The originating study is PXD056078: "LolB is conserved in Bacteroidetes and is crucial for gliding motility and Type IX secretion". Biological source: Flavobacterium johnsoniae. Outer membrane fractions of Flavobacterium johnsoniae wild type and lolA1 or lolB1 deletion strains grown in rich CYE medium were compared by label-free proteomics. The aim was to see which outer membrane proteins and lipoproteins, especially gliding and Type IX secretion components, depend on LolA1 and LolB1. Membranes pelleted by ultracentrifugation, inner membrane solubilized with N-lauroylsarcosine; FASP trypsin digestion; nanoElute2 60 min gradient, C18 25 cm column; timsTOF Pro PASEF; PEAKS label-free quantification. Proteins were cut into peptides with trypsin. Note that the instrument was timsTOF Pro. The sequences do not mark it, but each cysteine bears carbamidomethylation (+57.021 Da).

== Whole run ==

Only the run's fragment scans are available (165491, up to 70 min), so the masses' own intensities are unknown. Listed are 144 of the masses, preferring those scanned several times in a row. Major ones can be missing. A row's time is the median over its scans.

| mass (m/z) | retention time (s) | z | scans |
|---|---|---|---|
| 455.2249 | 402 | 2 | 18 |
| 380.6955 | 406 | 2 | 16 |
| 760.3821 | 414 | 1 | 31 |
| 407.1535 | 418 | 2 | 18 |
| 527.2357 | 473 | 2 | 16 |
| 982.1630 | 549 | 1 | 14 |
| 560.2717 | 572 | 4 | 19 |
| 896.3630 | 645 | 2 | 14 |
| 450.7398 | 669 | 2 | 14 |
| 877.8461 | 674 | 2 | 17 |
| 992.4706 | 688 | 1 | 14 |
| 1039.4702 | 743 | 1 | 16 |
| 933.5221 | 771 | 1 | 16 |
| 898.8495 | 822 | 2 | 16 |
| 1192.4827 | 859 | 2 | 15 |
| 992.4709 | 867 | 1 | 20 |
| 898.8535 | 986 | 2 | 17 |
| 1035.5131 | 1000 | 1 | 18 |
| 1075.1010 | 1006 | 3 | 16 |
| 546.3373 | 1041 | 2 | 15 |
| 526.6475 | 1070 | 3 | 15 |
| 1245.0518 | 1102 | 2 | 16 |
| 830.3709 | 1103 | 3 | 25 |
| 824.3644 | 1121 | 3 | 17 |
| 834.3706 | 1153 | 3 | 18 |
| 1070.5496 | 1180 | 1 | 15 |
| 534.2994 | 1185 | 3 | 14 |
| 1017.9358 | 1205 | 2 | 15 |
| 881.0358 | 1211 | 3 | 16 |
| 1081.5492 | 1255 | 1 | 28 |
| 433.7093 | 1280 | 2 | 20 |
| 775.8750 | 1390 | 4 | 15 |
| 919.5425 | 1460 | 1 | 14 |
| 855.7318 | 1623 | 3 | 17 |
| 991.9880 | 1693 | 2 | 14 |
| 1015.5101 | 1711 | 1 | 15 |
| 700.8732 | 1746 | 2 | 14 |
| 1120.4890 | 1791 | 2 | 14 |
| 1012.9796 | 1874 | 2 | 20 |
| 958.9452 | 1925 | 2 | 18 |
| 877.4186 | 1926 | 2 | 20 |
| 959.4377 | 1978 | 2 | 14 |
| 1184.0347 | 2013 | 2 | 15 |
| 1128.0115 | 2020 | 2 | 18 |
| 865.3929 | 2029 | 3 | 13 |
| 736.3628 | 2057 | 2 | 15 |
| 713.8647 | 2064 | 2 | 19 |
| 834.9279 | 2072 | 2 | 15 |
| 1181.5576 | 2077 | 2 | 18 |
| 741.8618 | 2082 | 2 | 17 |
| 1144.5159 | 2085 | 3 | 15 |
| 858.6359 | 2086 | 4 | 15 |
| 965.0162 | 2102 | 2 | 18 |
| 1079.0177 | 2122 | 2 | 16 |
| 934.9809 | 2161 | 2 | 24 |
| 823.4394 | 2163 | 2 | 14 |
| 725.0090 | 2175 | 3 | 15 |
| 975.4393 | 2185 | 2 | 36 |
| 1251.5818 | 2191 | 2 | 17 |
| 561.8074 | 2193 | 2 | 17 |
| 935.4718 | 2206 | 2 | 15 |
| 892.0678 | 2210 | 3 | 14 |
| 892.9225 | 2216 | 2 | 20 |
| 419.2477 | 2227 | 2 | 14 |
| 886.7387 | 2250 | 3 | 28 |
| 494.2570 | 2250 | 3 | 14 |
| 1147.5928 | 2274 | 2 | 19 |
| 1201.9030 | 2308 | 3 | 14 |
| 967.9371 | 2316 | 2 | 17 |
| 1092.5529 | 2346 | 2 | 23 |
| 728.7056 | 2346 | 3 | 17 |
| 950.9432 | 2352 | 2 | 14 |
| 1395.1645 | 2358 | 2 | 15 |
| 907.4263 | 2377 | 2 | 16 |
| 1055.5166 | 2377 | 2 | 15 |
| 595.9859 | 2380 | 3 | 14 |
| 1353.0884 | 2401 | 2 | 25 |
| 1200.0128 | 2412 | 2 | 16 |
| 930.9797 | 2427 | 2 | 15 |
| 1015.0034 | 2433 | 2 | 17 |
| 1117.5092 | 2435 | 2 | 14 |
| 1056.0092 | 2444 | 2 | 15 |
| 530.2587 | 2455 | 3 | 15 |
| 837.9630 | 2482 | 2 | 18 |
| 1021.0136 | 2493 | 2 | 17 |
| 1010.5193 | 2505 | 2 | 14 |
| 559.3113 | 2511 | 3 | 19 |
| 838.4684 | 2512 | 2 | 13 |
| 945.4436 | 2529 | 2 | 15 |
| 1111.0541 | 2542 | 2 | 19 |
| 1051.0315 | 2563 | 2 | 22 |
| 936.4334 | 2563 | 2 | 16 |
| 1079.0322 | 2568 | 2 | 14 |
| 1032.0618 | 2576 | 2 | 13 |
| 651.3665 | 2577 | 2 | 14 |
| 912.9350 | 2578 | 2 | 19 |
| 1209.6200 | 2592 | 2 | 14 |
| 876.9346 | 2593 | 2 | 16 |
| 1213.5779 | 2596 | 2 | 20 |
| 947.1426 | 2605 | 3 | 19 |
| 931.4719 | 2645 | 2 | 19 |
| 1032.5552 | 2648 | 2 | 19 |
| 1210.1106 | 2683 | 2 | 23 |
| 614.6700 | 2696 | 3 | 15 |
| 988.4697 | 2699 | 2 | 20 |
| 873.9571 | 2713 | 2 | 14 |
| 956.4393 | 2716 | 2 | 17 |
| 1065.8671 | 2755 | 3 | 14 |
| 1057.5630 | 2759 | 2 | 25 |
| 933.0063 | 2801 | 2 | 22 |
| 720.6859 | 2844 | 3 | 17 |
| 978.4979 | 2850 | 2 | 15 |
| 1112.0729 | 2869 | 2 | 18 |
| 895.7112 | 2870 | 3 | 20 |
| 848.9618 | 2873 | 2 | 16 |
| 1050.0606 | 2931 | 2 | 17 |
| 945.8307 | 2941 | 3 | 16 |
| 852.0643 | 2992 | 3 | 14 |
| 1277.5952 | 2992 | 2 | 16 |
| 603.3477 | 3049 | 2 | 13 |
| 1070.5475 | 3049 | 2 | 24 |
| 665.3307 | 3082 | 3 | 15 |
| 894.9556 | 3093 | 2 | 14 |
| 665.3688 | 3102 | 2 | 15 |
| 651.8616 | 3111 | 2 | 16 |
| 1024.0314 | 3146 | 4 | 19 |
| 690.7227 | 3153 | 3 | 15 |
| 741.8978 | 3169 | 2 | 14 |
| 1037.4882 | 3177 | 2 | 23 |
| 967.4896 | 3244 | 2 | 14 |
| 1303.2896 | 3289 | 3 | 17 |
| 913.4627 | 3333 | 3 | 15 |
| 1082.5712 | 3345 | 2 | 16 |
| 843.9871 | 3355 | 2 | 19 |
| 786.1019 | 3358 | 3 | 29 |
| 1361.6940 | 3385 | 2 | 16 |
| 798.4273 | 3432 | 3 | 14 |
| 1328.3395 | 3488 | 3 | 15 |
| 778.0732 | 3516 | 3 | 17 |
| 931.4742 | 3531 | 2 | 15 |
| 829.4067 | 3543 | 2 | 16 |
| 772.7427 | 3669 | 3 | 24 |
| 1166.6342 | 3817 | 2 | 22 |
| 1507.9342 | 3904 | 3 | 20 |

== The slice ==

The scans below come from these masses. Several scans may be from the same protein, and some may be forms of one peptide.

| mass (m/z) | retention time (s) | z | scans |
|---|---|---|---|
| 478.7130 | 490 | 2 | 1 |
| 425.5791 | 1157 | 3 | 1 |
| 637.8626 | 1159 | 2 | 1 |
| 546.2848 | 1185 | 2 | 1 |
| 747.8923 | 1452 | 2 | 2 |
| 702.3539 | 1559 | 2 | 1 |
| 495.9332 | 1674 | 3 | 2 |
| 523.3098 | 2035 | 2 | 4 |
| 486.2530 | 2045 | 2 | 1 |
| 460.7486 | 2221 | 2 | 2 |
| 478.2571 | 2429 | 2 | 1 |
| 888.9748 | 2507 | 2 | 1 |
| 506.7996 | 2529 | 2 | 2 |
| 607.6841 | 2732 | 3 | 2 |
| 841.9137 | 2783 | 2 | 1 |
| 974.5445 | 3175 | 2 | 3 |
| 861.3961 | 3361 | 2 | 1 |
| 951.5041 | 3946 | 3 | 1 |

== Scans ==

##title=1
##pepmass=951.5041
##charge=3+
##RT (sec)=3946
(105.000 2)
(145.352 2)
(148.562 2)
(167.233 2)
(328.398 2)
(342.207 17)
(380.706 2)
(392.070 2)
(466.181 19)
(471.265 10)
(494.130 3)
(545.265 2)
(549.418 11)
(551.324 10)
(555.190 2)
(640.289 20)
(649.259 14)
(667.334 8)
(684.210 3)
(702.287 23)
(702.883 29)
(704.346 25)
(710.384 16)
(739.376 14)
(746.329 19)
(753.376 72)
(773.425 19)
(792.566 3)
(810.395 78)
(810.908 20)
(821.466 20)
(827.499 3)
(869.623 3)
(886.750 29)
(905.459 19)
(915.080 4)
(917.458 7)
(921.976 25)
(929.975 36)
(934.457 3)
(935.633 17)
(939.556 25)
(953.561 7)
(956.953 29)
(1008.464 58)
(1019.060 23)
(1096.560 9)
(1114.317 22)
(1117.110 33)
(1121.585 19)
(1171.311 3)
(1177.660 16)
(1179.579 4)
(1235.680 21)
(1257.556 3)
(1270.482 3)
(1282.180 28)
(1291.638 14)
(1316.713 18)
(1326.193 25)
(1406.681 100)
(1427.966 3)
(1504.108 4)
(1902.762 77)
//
Possible sequences:
* NDFIHFYQLIDVLIIDDVQFLSGK (0.60)
* something else (0.40)
Fragment annotation:
b11: 1406.681
b12^2+: 753.376
y10: 1121.585
b10: 1291.638
y5: 551.324

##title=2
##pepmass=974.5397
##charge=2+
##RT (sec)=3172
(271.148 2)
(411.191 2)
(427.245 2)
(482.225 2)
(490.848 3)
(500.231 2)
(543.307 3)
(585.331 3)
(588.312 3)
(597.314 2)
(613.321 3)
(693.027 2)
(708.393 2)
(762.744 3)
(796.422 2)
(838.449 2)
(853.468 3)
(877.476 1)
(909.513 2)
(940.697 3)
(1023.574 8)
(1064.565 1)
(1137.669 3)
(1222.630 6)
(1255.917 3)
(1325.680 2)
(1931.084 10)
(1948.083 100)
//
Possible sequences:
* ELEGAIISLIAQSSFNKK (0.60)
* something else (0.40)
Fragment annotation:
parent: 1948.083
y16^2+: 853.468
b6: 613.321
b5: 500.231
b4-18: 411.191
b5-18: 482.225
y7: 838.449
b7-18: 708.393

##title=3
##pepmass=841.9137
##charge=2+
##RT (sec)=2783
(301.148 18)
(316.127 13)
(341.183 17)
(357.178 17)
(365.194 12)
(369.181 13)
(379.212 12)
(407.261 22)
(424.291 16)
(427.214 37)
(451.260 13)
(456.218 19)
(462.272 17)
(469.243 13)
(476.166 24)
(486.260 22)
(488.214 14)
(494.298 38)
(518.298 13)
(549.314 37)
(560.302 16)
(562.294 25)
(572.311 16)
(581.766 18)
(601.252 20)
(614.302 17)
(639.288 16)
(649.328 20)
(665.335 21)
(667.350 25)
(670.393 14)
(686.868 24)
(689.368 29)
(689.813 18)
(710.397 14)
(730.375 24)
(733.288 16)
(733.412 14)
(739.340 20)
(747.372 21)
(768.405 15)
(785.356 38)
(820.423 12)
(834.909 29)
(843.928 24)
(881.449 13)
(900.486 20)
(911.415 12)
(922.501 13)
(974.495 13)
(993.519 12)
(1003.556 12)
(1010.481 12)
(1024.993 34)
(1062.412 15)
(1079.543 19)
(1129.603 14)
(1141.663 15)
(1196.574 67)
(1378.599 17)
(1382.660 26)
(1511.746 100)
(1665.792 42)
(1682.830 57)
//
Possible sequences:
* TAQSVWENCLSFIK (0.90)
Fragment annotation:
y9: 1196.574
y4: 494.298
b7-17: 785.356
y11: 1382.660
y3: 407.261
b3: 301.148
b5-18: 469.243
y7: 881.449
y8: 1010.481

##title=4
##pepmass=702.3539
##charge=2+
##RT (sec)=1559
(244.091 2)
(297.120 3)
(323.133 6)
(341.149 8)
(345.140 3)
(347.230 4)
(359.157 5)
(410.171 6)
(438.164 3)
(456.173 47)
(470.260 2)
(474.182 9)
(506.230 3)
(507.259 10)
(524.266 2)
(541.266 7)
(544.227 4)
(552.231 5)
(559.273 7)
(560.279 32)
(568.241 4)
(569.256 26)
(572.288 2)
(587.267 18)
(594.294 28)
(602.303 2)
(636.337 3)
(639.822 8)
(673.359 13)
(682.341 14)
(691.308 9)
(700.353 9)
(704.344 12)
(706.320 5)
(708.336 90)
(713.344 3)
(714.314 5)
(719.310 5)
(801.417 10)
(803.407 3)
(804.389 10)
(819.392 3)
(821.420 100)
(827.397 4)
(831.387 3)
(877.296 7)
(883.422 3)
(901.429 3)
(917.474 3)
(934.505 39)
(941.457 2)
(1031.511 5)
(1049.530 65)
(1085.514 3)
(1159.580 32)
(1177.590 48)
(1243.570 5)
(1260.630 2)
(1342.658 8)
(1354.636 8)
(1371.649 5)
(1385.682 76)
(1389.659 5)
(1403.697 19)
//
Possible sequences:
* QPFTEQLPSSNR (0.90)
Fragment annotation:
y5: 560.279
y6: 673.359
y9-18^2+: 507.259
y7: 801.417
b6-17: 714.314
y9: 1031.511
b7-17: 827.397
b8: 941.457

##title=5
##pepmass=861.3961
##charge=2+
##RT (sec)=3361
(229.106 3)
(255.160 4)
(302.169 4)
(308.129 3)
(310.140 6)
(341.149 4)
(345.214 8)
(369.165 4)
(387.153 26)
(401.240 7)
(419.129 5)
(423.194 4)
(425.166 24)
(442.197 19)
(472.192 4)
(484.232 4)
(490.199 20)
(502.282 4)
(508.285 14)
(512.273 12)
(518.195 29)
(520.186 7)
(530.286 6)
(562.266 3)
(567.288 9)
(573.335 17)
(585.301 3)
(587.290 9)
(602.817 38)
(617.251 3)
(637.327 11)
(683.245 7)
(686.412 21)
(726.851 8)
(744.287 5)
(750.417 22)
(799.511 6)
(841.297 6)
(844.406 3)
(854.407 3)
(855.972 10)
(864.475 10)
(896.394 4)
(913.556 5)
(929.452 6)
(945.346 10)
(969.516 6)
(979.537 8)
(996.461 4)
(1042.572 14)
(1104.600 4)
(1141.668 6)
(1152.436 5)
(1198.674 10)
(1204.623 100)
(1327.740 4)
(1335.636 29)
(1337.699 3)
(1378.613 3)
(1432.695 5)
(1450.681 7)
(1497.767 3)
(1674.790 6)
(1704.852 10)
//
Possible sequences:
* DGVDMPEDILEYVAR (0.90)
Fragment annotation:
y10: 1204.623
y10^2+: 602.817
b5: 518.195
y11: 1335.636
b4: 387.153
y6: 750.417
a5: 490.199
y4: 508.285
y5: 637.327
y12: 1450.681
b8-18: 841.297
b7: 744.287
y12-18: 1432.695

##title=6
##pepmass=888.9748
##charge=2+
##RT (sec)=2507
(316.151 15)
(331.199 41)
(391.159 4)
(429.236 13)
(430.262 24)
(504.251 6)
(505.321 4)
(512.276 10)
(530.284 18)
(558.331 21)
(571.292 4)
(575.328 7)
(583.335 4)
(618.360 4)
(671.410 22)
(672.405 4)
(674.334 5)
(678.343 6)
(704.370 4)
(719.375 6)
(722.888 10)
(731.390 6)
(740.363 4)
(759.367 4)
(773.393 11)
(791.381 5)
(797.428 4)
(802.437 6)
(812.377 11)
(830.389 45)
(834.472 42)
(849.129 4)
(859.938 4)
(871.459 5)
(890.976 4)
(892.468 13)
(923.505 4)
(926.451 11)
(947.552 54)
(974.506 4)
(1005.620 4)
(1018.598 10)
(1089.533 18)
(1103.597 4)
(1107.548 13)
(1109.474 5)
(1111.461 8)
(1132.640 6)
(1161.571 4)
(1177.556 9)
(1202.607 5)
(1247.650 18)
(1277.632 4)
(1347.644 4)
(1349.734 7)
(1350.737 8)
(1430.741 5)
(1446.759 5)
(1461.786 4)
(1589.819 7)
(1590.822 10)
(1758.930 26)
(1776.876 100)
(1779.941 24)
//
Possible sequences:
* SVELTDNALYIQVPSK (0.99)
Fragment annotation:
y8: 947.552
b8: 830.389
y7: 834.472
y3: 331.199
y4: 430.262
y6: 671.410
y5: 558.331
y11: 1247.650
b5: 530.284
b3: 316.151
b4: 429.236
b8-18: 812.377
b9-17: 926.451
y9: 1018.598
y13-17^2+: 722.888
b5-18: 512.276
y14: 1590.822
y10: 1132.640
y13^2+: 731.390
b11-17: 1202.607
b13: 1446.759
b7: 759.367
y13: 1461.786

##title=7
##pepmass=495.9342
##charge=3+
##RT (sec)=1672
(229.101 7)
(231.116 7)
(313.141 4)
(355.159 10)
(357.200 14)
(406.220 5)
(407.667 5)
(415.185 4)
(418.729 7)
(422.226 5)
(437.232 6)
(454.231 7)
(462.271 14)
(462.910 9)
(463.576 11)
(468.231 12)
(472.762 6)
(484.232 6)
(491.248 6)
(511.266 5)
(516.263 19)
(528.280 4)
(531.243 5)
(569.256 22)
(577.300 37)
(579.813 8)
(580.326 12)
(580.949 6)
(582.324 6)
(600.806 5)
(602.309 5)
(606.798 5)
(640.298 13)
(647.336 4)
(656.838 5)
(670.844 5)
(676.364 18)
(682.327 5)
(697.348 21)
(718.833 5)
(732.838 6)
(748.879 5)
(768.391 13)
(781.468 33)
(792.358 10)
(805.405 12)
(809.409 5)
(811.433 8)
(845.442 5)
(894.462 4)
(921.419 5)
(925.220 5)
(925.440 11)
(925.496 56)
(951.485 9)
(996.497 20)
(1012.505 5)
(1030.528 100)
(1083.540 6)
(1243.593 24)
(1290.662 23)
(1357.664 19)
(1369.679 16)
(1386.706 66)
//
Possible sequences:
* VPMKPQEVDAPFK (0.99)
Fragment annotation:
y9: 1030.528
y12: 1386.706
y5: 577.300
internal PQEVD: 569.256
y6: 676.364
y12-17: 1369.679
y4: 462.271
internal PQEVDA: 640.298
y7: 805.405
internal PQE: 355.159
y12^3+: 462.910
y10^2+: 579.813
internal PQEV: 454.231
y9-18: 1012.505
internal EVDA: 415.185

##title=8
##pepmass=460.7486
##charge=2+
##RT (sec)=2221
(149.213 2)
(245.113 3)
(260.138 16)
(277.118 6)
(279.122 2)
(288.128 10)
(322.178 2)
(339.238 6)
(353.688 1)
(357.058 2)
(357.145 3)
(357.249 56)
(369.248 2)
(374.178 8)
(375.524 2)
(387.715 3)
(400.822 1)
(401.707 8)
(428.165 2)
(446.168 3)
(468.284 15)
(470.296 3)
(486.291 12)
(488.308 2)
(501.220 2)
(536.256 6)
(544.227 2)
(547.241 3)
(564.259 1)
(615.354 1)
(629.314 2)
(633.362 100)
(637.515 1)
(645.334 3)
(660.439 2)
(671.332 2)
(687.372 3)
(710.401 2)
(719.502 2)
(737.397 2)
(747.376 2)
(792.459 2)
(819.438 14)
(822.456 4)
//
Possible sequences:
* TWFEPIK (0.99)
Fragment annotation:
y5: 633.362
y3: 357.249
a2: 260.138
y4-18: 468.284
y6: 819.438
y4: 486.291
y6-17^2+: 401.707
internal FE: 277.118
y3-18: 339.238
y5-18: 615.354

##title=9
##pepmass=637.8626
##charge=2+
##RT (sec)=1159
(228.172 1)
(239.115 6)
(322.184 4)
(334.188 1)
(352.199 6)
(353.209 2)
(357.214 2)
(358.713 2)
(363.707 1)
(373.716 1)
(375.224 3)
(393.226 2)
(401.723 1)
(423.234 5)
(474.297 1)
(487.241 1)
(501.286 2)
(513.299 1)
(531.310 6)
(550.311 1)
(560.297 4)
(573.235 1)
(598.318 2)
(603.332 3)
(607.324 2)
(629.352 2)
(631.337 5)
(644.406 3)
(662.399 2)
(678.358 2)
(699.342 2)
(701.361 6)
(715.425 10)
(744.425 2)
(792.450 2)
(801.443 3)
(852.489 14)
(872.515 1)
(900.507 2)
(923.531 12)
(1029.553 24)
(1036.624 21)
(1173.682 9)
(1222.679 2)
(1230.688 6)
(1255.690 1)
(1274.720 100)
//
Possible sequences:
* THLAHAIGVEVK (0.99)
Fragment annotation:
parent: 1274.720
b10: 1029.553
y10: 1036.624
y8: 852.489
y9: 923.531
y7: 715.425
y11: 1173.682
b3: 352.199
b2: 239.115
y5: 531.310
b6: 631.337
b4: 423.234
b5: 560.297
y6: 644.406
y3: 375.224
b8: 801.443
internal LAHA: 393.226
parent-17^2+: 629.352
y3-18: 357.214
b7: 744.425
b9: 900.507
a9: 872.515
y4: 474.297
y2-18: 228.172
b7-18^2+: 363.707
y5-18: 513.299
b3-18: 334.188

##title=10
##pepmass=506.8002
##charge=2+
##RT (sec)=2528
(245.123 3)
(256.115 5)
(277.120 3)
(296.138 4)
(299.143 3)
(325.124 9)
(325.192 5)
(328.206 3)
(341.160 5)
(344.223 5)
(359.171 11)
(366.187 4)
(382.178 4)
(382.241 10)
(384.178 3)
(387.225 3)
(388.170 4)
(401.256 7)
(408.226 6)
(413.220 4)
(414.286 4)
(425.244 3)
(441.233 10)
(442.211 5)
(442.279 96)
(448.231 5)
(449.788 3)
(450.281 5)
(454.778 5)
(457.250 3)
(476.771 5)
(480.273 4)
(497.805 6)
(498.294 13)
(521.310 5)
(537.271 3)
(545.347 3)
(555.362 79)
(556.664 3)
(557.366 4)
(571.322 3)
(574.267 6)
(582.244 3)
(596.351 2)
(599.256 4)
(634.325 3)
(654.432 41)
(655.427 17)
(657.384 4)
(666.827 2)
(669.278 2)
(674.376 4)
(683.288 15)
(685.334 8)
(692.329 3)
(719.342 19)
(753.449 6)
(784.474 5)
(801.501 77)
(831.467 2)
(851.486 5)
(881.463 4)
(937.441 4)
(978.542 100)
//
Possible sequences:
* NPFVIPGIR (0.99)
Fragment annotation:
y4: 442.279
y5: 555.362
y7: 801.501
y6: 654.432
parent-17^2+: 498.294
b3: 359.171
y7^2+: 401.256
parent-18^2+: 497.805
y7-17: 784.474
b3-18: 341.160
y4-17: 425.244
b5: 571.322
y8^2+: 449.788

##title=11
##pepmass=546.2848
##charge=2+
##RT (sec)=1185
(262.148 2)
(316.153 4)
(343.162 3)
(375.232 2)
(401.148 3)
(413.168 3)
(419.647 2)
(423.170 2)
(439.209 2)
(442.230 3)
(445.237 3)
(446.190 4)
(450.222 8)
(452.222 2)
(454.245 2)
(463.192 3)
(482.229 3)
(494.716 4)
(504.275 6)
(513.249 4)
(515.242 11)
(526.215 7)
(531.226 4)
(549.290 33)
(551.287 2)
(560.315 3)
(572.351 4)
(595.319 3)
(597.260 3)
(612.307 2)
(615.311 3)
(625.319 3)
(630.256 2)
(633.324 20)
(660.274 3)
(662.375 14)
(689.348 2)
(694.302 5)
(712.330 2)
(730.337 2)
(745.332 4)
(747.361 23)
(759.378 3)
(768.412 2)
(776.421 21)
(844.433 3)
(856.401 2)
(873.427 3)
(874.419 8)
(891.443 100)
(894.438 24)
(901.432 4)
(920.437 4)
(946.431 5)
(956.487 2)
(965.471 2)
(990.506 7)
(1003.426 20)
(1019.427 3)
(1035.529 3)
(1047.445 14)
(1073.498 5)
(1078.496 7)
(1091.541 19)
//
Possible sequences:
* TVDNLVSTDK (0.99)
Fragment annotation:
y8: 891.443
y5: 549.290
y7: 776.421
y6: 662.375
y4: 450.222
y8-17: 874.419
y9: 990.506
b3: 316.153
b6-17: 625.319
internal DNL: 343.162
y8-18: 873.427
internal VDNL: 442.230
b4-17: 413.168
y7-17: 759.378

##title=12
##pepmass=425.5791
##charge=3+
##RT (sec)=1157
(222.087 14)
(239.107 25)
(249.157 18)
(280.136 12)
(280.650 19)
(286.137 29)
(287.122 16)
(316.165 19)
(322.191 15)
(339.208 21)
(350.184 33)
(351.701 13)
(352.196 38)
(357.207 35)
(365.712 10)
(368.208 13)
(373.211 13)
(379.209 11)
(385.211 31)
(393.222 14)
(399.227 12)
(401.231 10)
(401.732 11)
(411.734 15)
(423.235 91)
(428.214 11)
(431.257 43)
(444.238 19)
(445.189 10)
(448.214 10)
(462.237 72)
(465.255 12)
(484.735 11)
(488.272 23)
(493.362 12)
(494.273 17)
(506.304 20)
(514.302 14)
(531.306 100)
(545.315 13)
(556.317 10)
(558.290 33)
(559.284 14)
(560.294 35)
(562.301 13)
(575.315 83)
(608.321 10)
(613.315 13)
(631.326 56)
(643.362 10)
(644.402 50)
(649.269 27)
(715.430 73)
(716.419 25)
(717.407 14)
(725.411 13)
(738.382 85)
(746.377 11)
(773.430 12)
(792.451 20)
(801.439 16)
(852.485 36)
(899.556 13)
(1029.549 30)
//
The same neutral mass as scan 9, at another charge and at about the same time. Recurring here: that scan's b5, b6, b8, b10, y5, y6, y7 and y8.
Possible sequences:
* THLAHAIGVEVK (0.99)
Fragment annotation:
y5: 531.306
b4: 423.235
y7: 715.430
b6: 631.326
y6: 644.402
b3: 352.196
y8: 852.485
b5: 560.294
y3-18: 357.207
b10: 1029.549
internal GVE: 286.137
b5^2+: 280.650
b6^2+: 316.165
b8: 801.439
internal LAHA: 393.222
b6-18: 613.315
internal HAIG: 379.209

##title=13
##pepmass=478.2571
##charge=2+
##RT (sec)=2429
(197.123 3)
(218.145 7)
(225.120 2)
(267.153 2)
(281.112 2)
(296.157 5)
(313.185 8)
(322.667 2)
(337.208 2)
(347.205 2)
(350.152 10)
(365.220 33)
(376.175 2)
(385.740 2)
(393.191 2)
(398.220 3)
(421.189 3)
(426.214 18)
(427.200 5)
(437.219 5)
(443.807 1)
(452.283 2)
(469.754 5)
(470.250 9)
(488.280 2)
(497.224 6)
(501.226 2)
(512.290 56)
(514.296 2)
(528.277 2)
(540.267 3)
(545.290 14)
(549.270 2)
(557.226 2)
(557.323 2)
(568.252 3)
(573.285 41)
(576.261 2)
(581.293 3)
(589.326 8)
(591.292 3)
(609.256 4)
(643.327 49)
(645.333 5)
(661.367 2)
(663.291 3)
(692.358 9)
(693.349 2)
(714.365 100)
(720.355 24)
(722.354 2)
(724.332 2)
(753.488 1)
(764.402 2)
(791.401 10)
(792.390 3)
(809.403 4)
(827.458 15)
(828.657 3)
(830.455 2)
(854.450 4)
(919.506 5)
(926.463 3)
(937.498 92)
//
Possible sequences:
* QLAMFFAK (0.99)
Fragment annotation:
y6: 714.365
y4: 512.290
y5: 643.327
b5-18: 573.285
y3: 365.220
b6-18: 720.355
b4-18: 426.214
y7: 827.458
b7-18: 791.401
internal AMF: 350.152
b3: 313.185
internal AMFF: 497.224
b3-17: 296.157
b4-17: 427.200
b7: 809.403
b5: 591.292
b7-17: 792.390
b2-17: 225.120

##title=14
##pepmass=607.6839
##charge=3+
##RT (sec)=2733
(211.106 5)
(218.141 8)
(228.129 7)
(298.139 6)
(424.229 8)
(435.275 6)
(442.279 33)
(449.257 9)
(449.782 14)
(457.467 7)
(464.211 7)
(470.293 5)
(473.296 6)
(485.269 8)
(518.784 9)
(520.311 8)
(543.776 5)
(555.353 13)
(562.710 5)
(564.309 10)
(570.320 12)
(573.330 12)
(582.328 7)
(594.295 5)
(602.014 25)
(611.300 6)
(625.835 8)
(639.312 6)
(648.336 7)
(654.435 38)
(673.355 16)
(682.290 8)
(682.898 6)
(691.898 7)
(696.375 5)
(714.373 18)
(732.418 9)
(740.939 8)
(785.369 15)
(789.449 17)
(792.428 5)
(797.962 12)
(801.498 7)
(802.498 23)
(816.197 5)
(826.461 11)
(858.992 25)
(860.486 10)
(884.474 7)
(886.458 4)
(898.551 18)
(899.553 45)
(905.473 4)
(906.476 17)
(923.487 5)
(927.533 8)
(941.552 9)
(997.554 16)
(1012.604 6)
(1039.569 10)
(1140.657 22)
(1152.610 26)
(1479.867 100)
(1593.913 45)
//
Against scan 10, this peptide measures about 808.44 Da heavier. The peaks in common include scan 10's y4, y5, y6, y7 and y8^2+.
Possible sequences:
* NLNPELKNPFVIPGIR (0.99)
Fragment annotation:
y13: 1479.867
y14: 1593.913
y6: 654.435
y4: 442.279
parent-17^3+: 602.014
y8: 898.551
b8-17: 906.476
y8^2+: 449.782
y5: 555.353
internal ELKN: 485.269
y12^2+: 691.898
internal PELKN: 582.328
y7: 801.498
y12-18^2+: 682.898
y9: 1012.604
b7-17: 792.428
b8: 923.487
b2-17: 211.106
b8-18: 905.473

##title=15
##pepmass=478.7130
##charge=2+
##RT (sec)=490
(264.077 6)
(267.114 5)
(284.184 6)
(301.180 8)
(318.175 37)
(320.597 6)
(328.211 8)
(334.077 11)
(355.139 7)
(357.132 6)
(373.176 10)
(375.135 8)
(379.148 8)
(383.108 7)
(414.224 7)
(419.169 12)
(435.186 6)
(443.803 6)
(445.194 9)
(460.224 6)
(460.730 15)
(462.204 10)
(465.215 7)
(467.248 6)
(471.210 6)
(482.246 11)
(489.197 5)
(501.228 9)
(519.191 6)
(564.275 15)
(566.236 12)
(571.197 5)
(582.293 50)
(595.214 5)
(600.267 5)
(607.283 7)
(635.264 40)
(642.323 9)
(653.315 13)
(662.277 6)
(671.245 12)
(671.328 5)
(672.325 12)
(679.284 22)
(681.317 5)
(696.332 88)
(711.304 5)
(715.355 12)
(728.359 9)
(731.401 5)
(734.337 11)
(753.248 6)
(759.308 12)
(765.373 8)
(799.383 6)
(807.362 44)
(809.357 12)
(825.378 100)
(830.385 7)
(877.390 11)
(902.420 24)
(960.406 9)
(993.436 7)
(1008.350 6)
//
Possible sequences:
* MENTYGNK (0.95)
Fragment annotation:
y7: 825.378
y6: 696.332
y5: 582.293
y7-18: 807.362
y3: 318.175
y5-18: 564.275
b3: 375.135

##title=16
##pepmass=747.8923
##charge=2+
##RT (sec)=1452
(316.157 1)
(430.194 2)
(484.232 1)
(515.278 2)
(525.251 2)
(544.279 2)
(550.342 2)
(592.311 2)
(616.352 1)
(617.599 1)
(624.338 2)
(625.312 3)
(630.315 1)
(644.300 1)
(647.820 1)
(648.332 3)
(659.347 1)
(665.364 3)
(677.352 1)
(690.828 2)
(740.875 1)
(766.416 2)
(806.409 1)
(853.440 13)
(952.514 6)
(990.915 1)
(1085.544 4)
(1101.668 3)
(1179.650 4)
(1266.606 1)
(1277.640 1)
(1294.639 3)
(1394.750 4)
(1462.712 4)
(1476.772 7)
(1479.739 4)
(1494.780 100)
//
Compared with scan 11, the neutral mass is about 403.21 Da heavier. Moved by the same mass: scan 11's y4 to 853.440 (y7 here), y5 to 952.514 (y8 here), y7 to 1179.650 (y10 here), y8 to 1294.639 (y11 here).
Possible sequences:
* TVDNLVSTDKQFK (0.99)
Fragment annotation:
parent: 1494.780
y7: 853.440
y8: 952.514
y10: 1179.650
b6-17: 625.312
y5-17: 648.332
y11: 1294.639
y5: 665.364
b4: 430.194
b11-18^2+: 592.311
y4: 550.342
y6: 766.416
b6-18: 624.338
y11-17: 1277.640

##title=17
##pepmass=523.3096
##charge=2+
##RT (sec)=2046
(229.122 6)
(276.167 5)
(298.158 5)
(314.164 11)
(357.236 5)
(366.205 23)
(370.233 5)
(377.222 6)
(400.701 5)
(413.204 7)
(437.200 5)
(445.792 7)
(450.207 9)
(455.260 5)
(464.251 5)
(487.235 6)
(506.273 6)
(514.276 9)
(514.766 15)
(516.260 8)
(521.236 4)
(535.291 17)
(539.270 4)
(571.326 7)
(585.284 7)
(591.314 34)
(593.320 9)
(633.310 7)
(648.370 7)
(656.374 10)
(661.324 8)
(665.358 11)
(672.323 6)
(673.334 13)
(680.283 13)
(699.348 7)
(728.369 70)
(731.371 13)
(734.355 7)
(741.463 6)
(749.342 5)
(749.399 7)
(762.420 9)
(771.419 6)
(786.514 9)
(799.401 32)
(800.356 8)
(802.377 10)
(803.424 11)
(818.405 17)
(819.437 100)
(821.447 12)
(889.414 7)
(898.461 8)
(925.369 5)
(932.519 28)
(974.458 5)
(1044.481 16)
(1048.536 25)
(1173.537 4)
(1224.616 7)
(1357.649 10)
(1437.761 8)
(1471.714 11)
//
Possible sequences:
* ILGNIAVMSK (0.99)
Fragment annotation:
y8: 819.437
y9: 932.519
y5: 535.291
y7: 762.420
y6: 648.370
y4: 464.251
Another precursor seems to contribute: DLSPLAGMDK/2 at m/z 523.76, with b4 413.204, y5 521.236, y7 731.371, y8 818.405

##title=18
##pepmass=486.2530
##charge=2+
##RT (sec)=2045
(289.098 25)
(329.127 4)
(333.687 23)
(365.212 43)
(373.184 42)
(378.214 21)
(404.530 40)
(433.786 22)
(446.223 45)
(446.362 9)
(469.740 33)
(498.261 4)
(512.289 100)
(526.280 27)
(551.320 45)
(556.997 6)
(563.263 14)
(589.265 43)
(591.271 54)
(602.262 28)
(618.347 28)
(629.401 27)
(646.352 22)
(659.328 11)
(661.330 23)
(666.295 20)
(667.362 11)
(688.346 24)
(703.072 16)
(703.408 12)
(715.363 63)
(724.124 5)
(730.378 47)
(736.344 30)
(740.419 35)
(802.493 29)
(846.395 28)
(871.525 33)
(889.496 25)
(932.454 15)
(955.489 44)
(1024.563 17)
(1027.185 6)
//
Against scan 13, this peptide measures about 15.99 Da heavier. The peaks in common include that scan's y3 and y4. Shifted by that mass: that scan's y5 to 659.328.
Possible sequences:
* QLAM(+15.99)FFAK (0.90)
Fragment annotation:
y4: 512.289
y3: 365.212
b6-18: 736.344
y5: 659.328

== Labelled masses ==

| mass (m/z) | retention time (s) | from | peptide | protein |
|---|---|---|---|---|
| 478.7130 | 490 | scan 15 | MENTYGNK | dnaA |
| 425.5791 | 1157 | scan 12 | THLAHAIGVEVK | dnaA |
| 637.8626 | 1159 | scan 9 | THLAHAIGVEVK | dnaA |
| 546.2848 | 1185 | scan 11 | TVDNLVSTDK | dnaA |
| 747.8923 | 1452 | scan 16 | TVDNLVSTDKQFK | dnaA |
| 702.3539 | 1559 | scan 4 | QPFTEQLPSSNR | dnaA |
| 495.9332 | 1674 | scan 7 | VPMKPQEVDAPFK | dnaA |
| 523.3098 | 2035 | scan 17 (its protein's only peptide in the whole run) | ILGNIAVMSK | Anti-sigma-factor antagonist (A5FF70) (rests on one peptide) |
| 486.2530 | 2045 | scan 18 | QLAM(+15.99)FFAK | dnaA |
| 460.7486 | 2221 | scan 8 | TWFEPIK | dnaA |
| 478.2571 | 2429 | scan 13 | QLAMFFAK | dnaA |
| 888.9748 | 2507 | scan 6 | SVELTDNALYIQVPSK | dnaA |
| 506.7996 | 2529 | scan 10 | NPFVIPGIR | dnaA |
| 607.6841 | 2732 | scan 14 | NLNPELKNPFVIPGIR | dnaA |
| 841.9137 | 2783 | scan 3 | TAQSVWENCLSFIK | dnaA |
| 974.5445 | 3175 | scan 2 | ELEGAIISLIAQSSFNKK (uncertain) | dnaA, if the peptide is right |
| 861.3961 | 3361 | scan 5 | DGVDMPEDILEYVAR | dnaA |
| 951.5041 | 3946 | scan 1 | NDFIHFYQLIDVLIIDDVQFLSGK (uncertain) | dnaA, if the peptide is right |

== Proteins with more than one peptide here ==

- Scans 3, 4, 5, 6, 7, 8, 9, 10, 11, 12, 13, 14, 15, 16 and 18: 13 peptides of Chromosomal replication initiator protein DnaA (dnaA, A0A1J7BZ45). These scans cover residues 4-17, 27-49, 83-131, 187-198, 321-335, 416-423 and 451-463 of its 475 residues. Scans 1 and 2 may belong here too.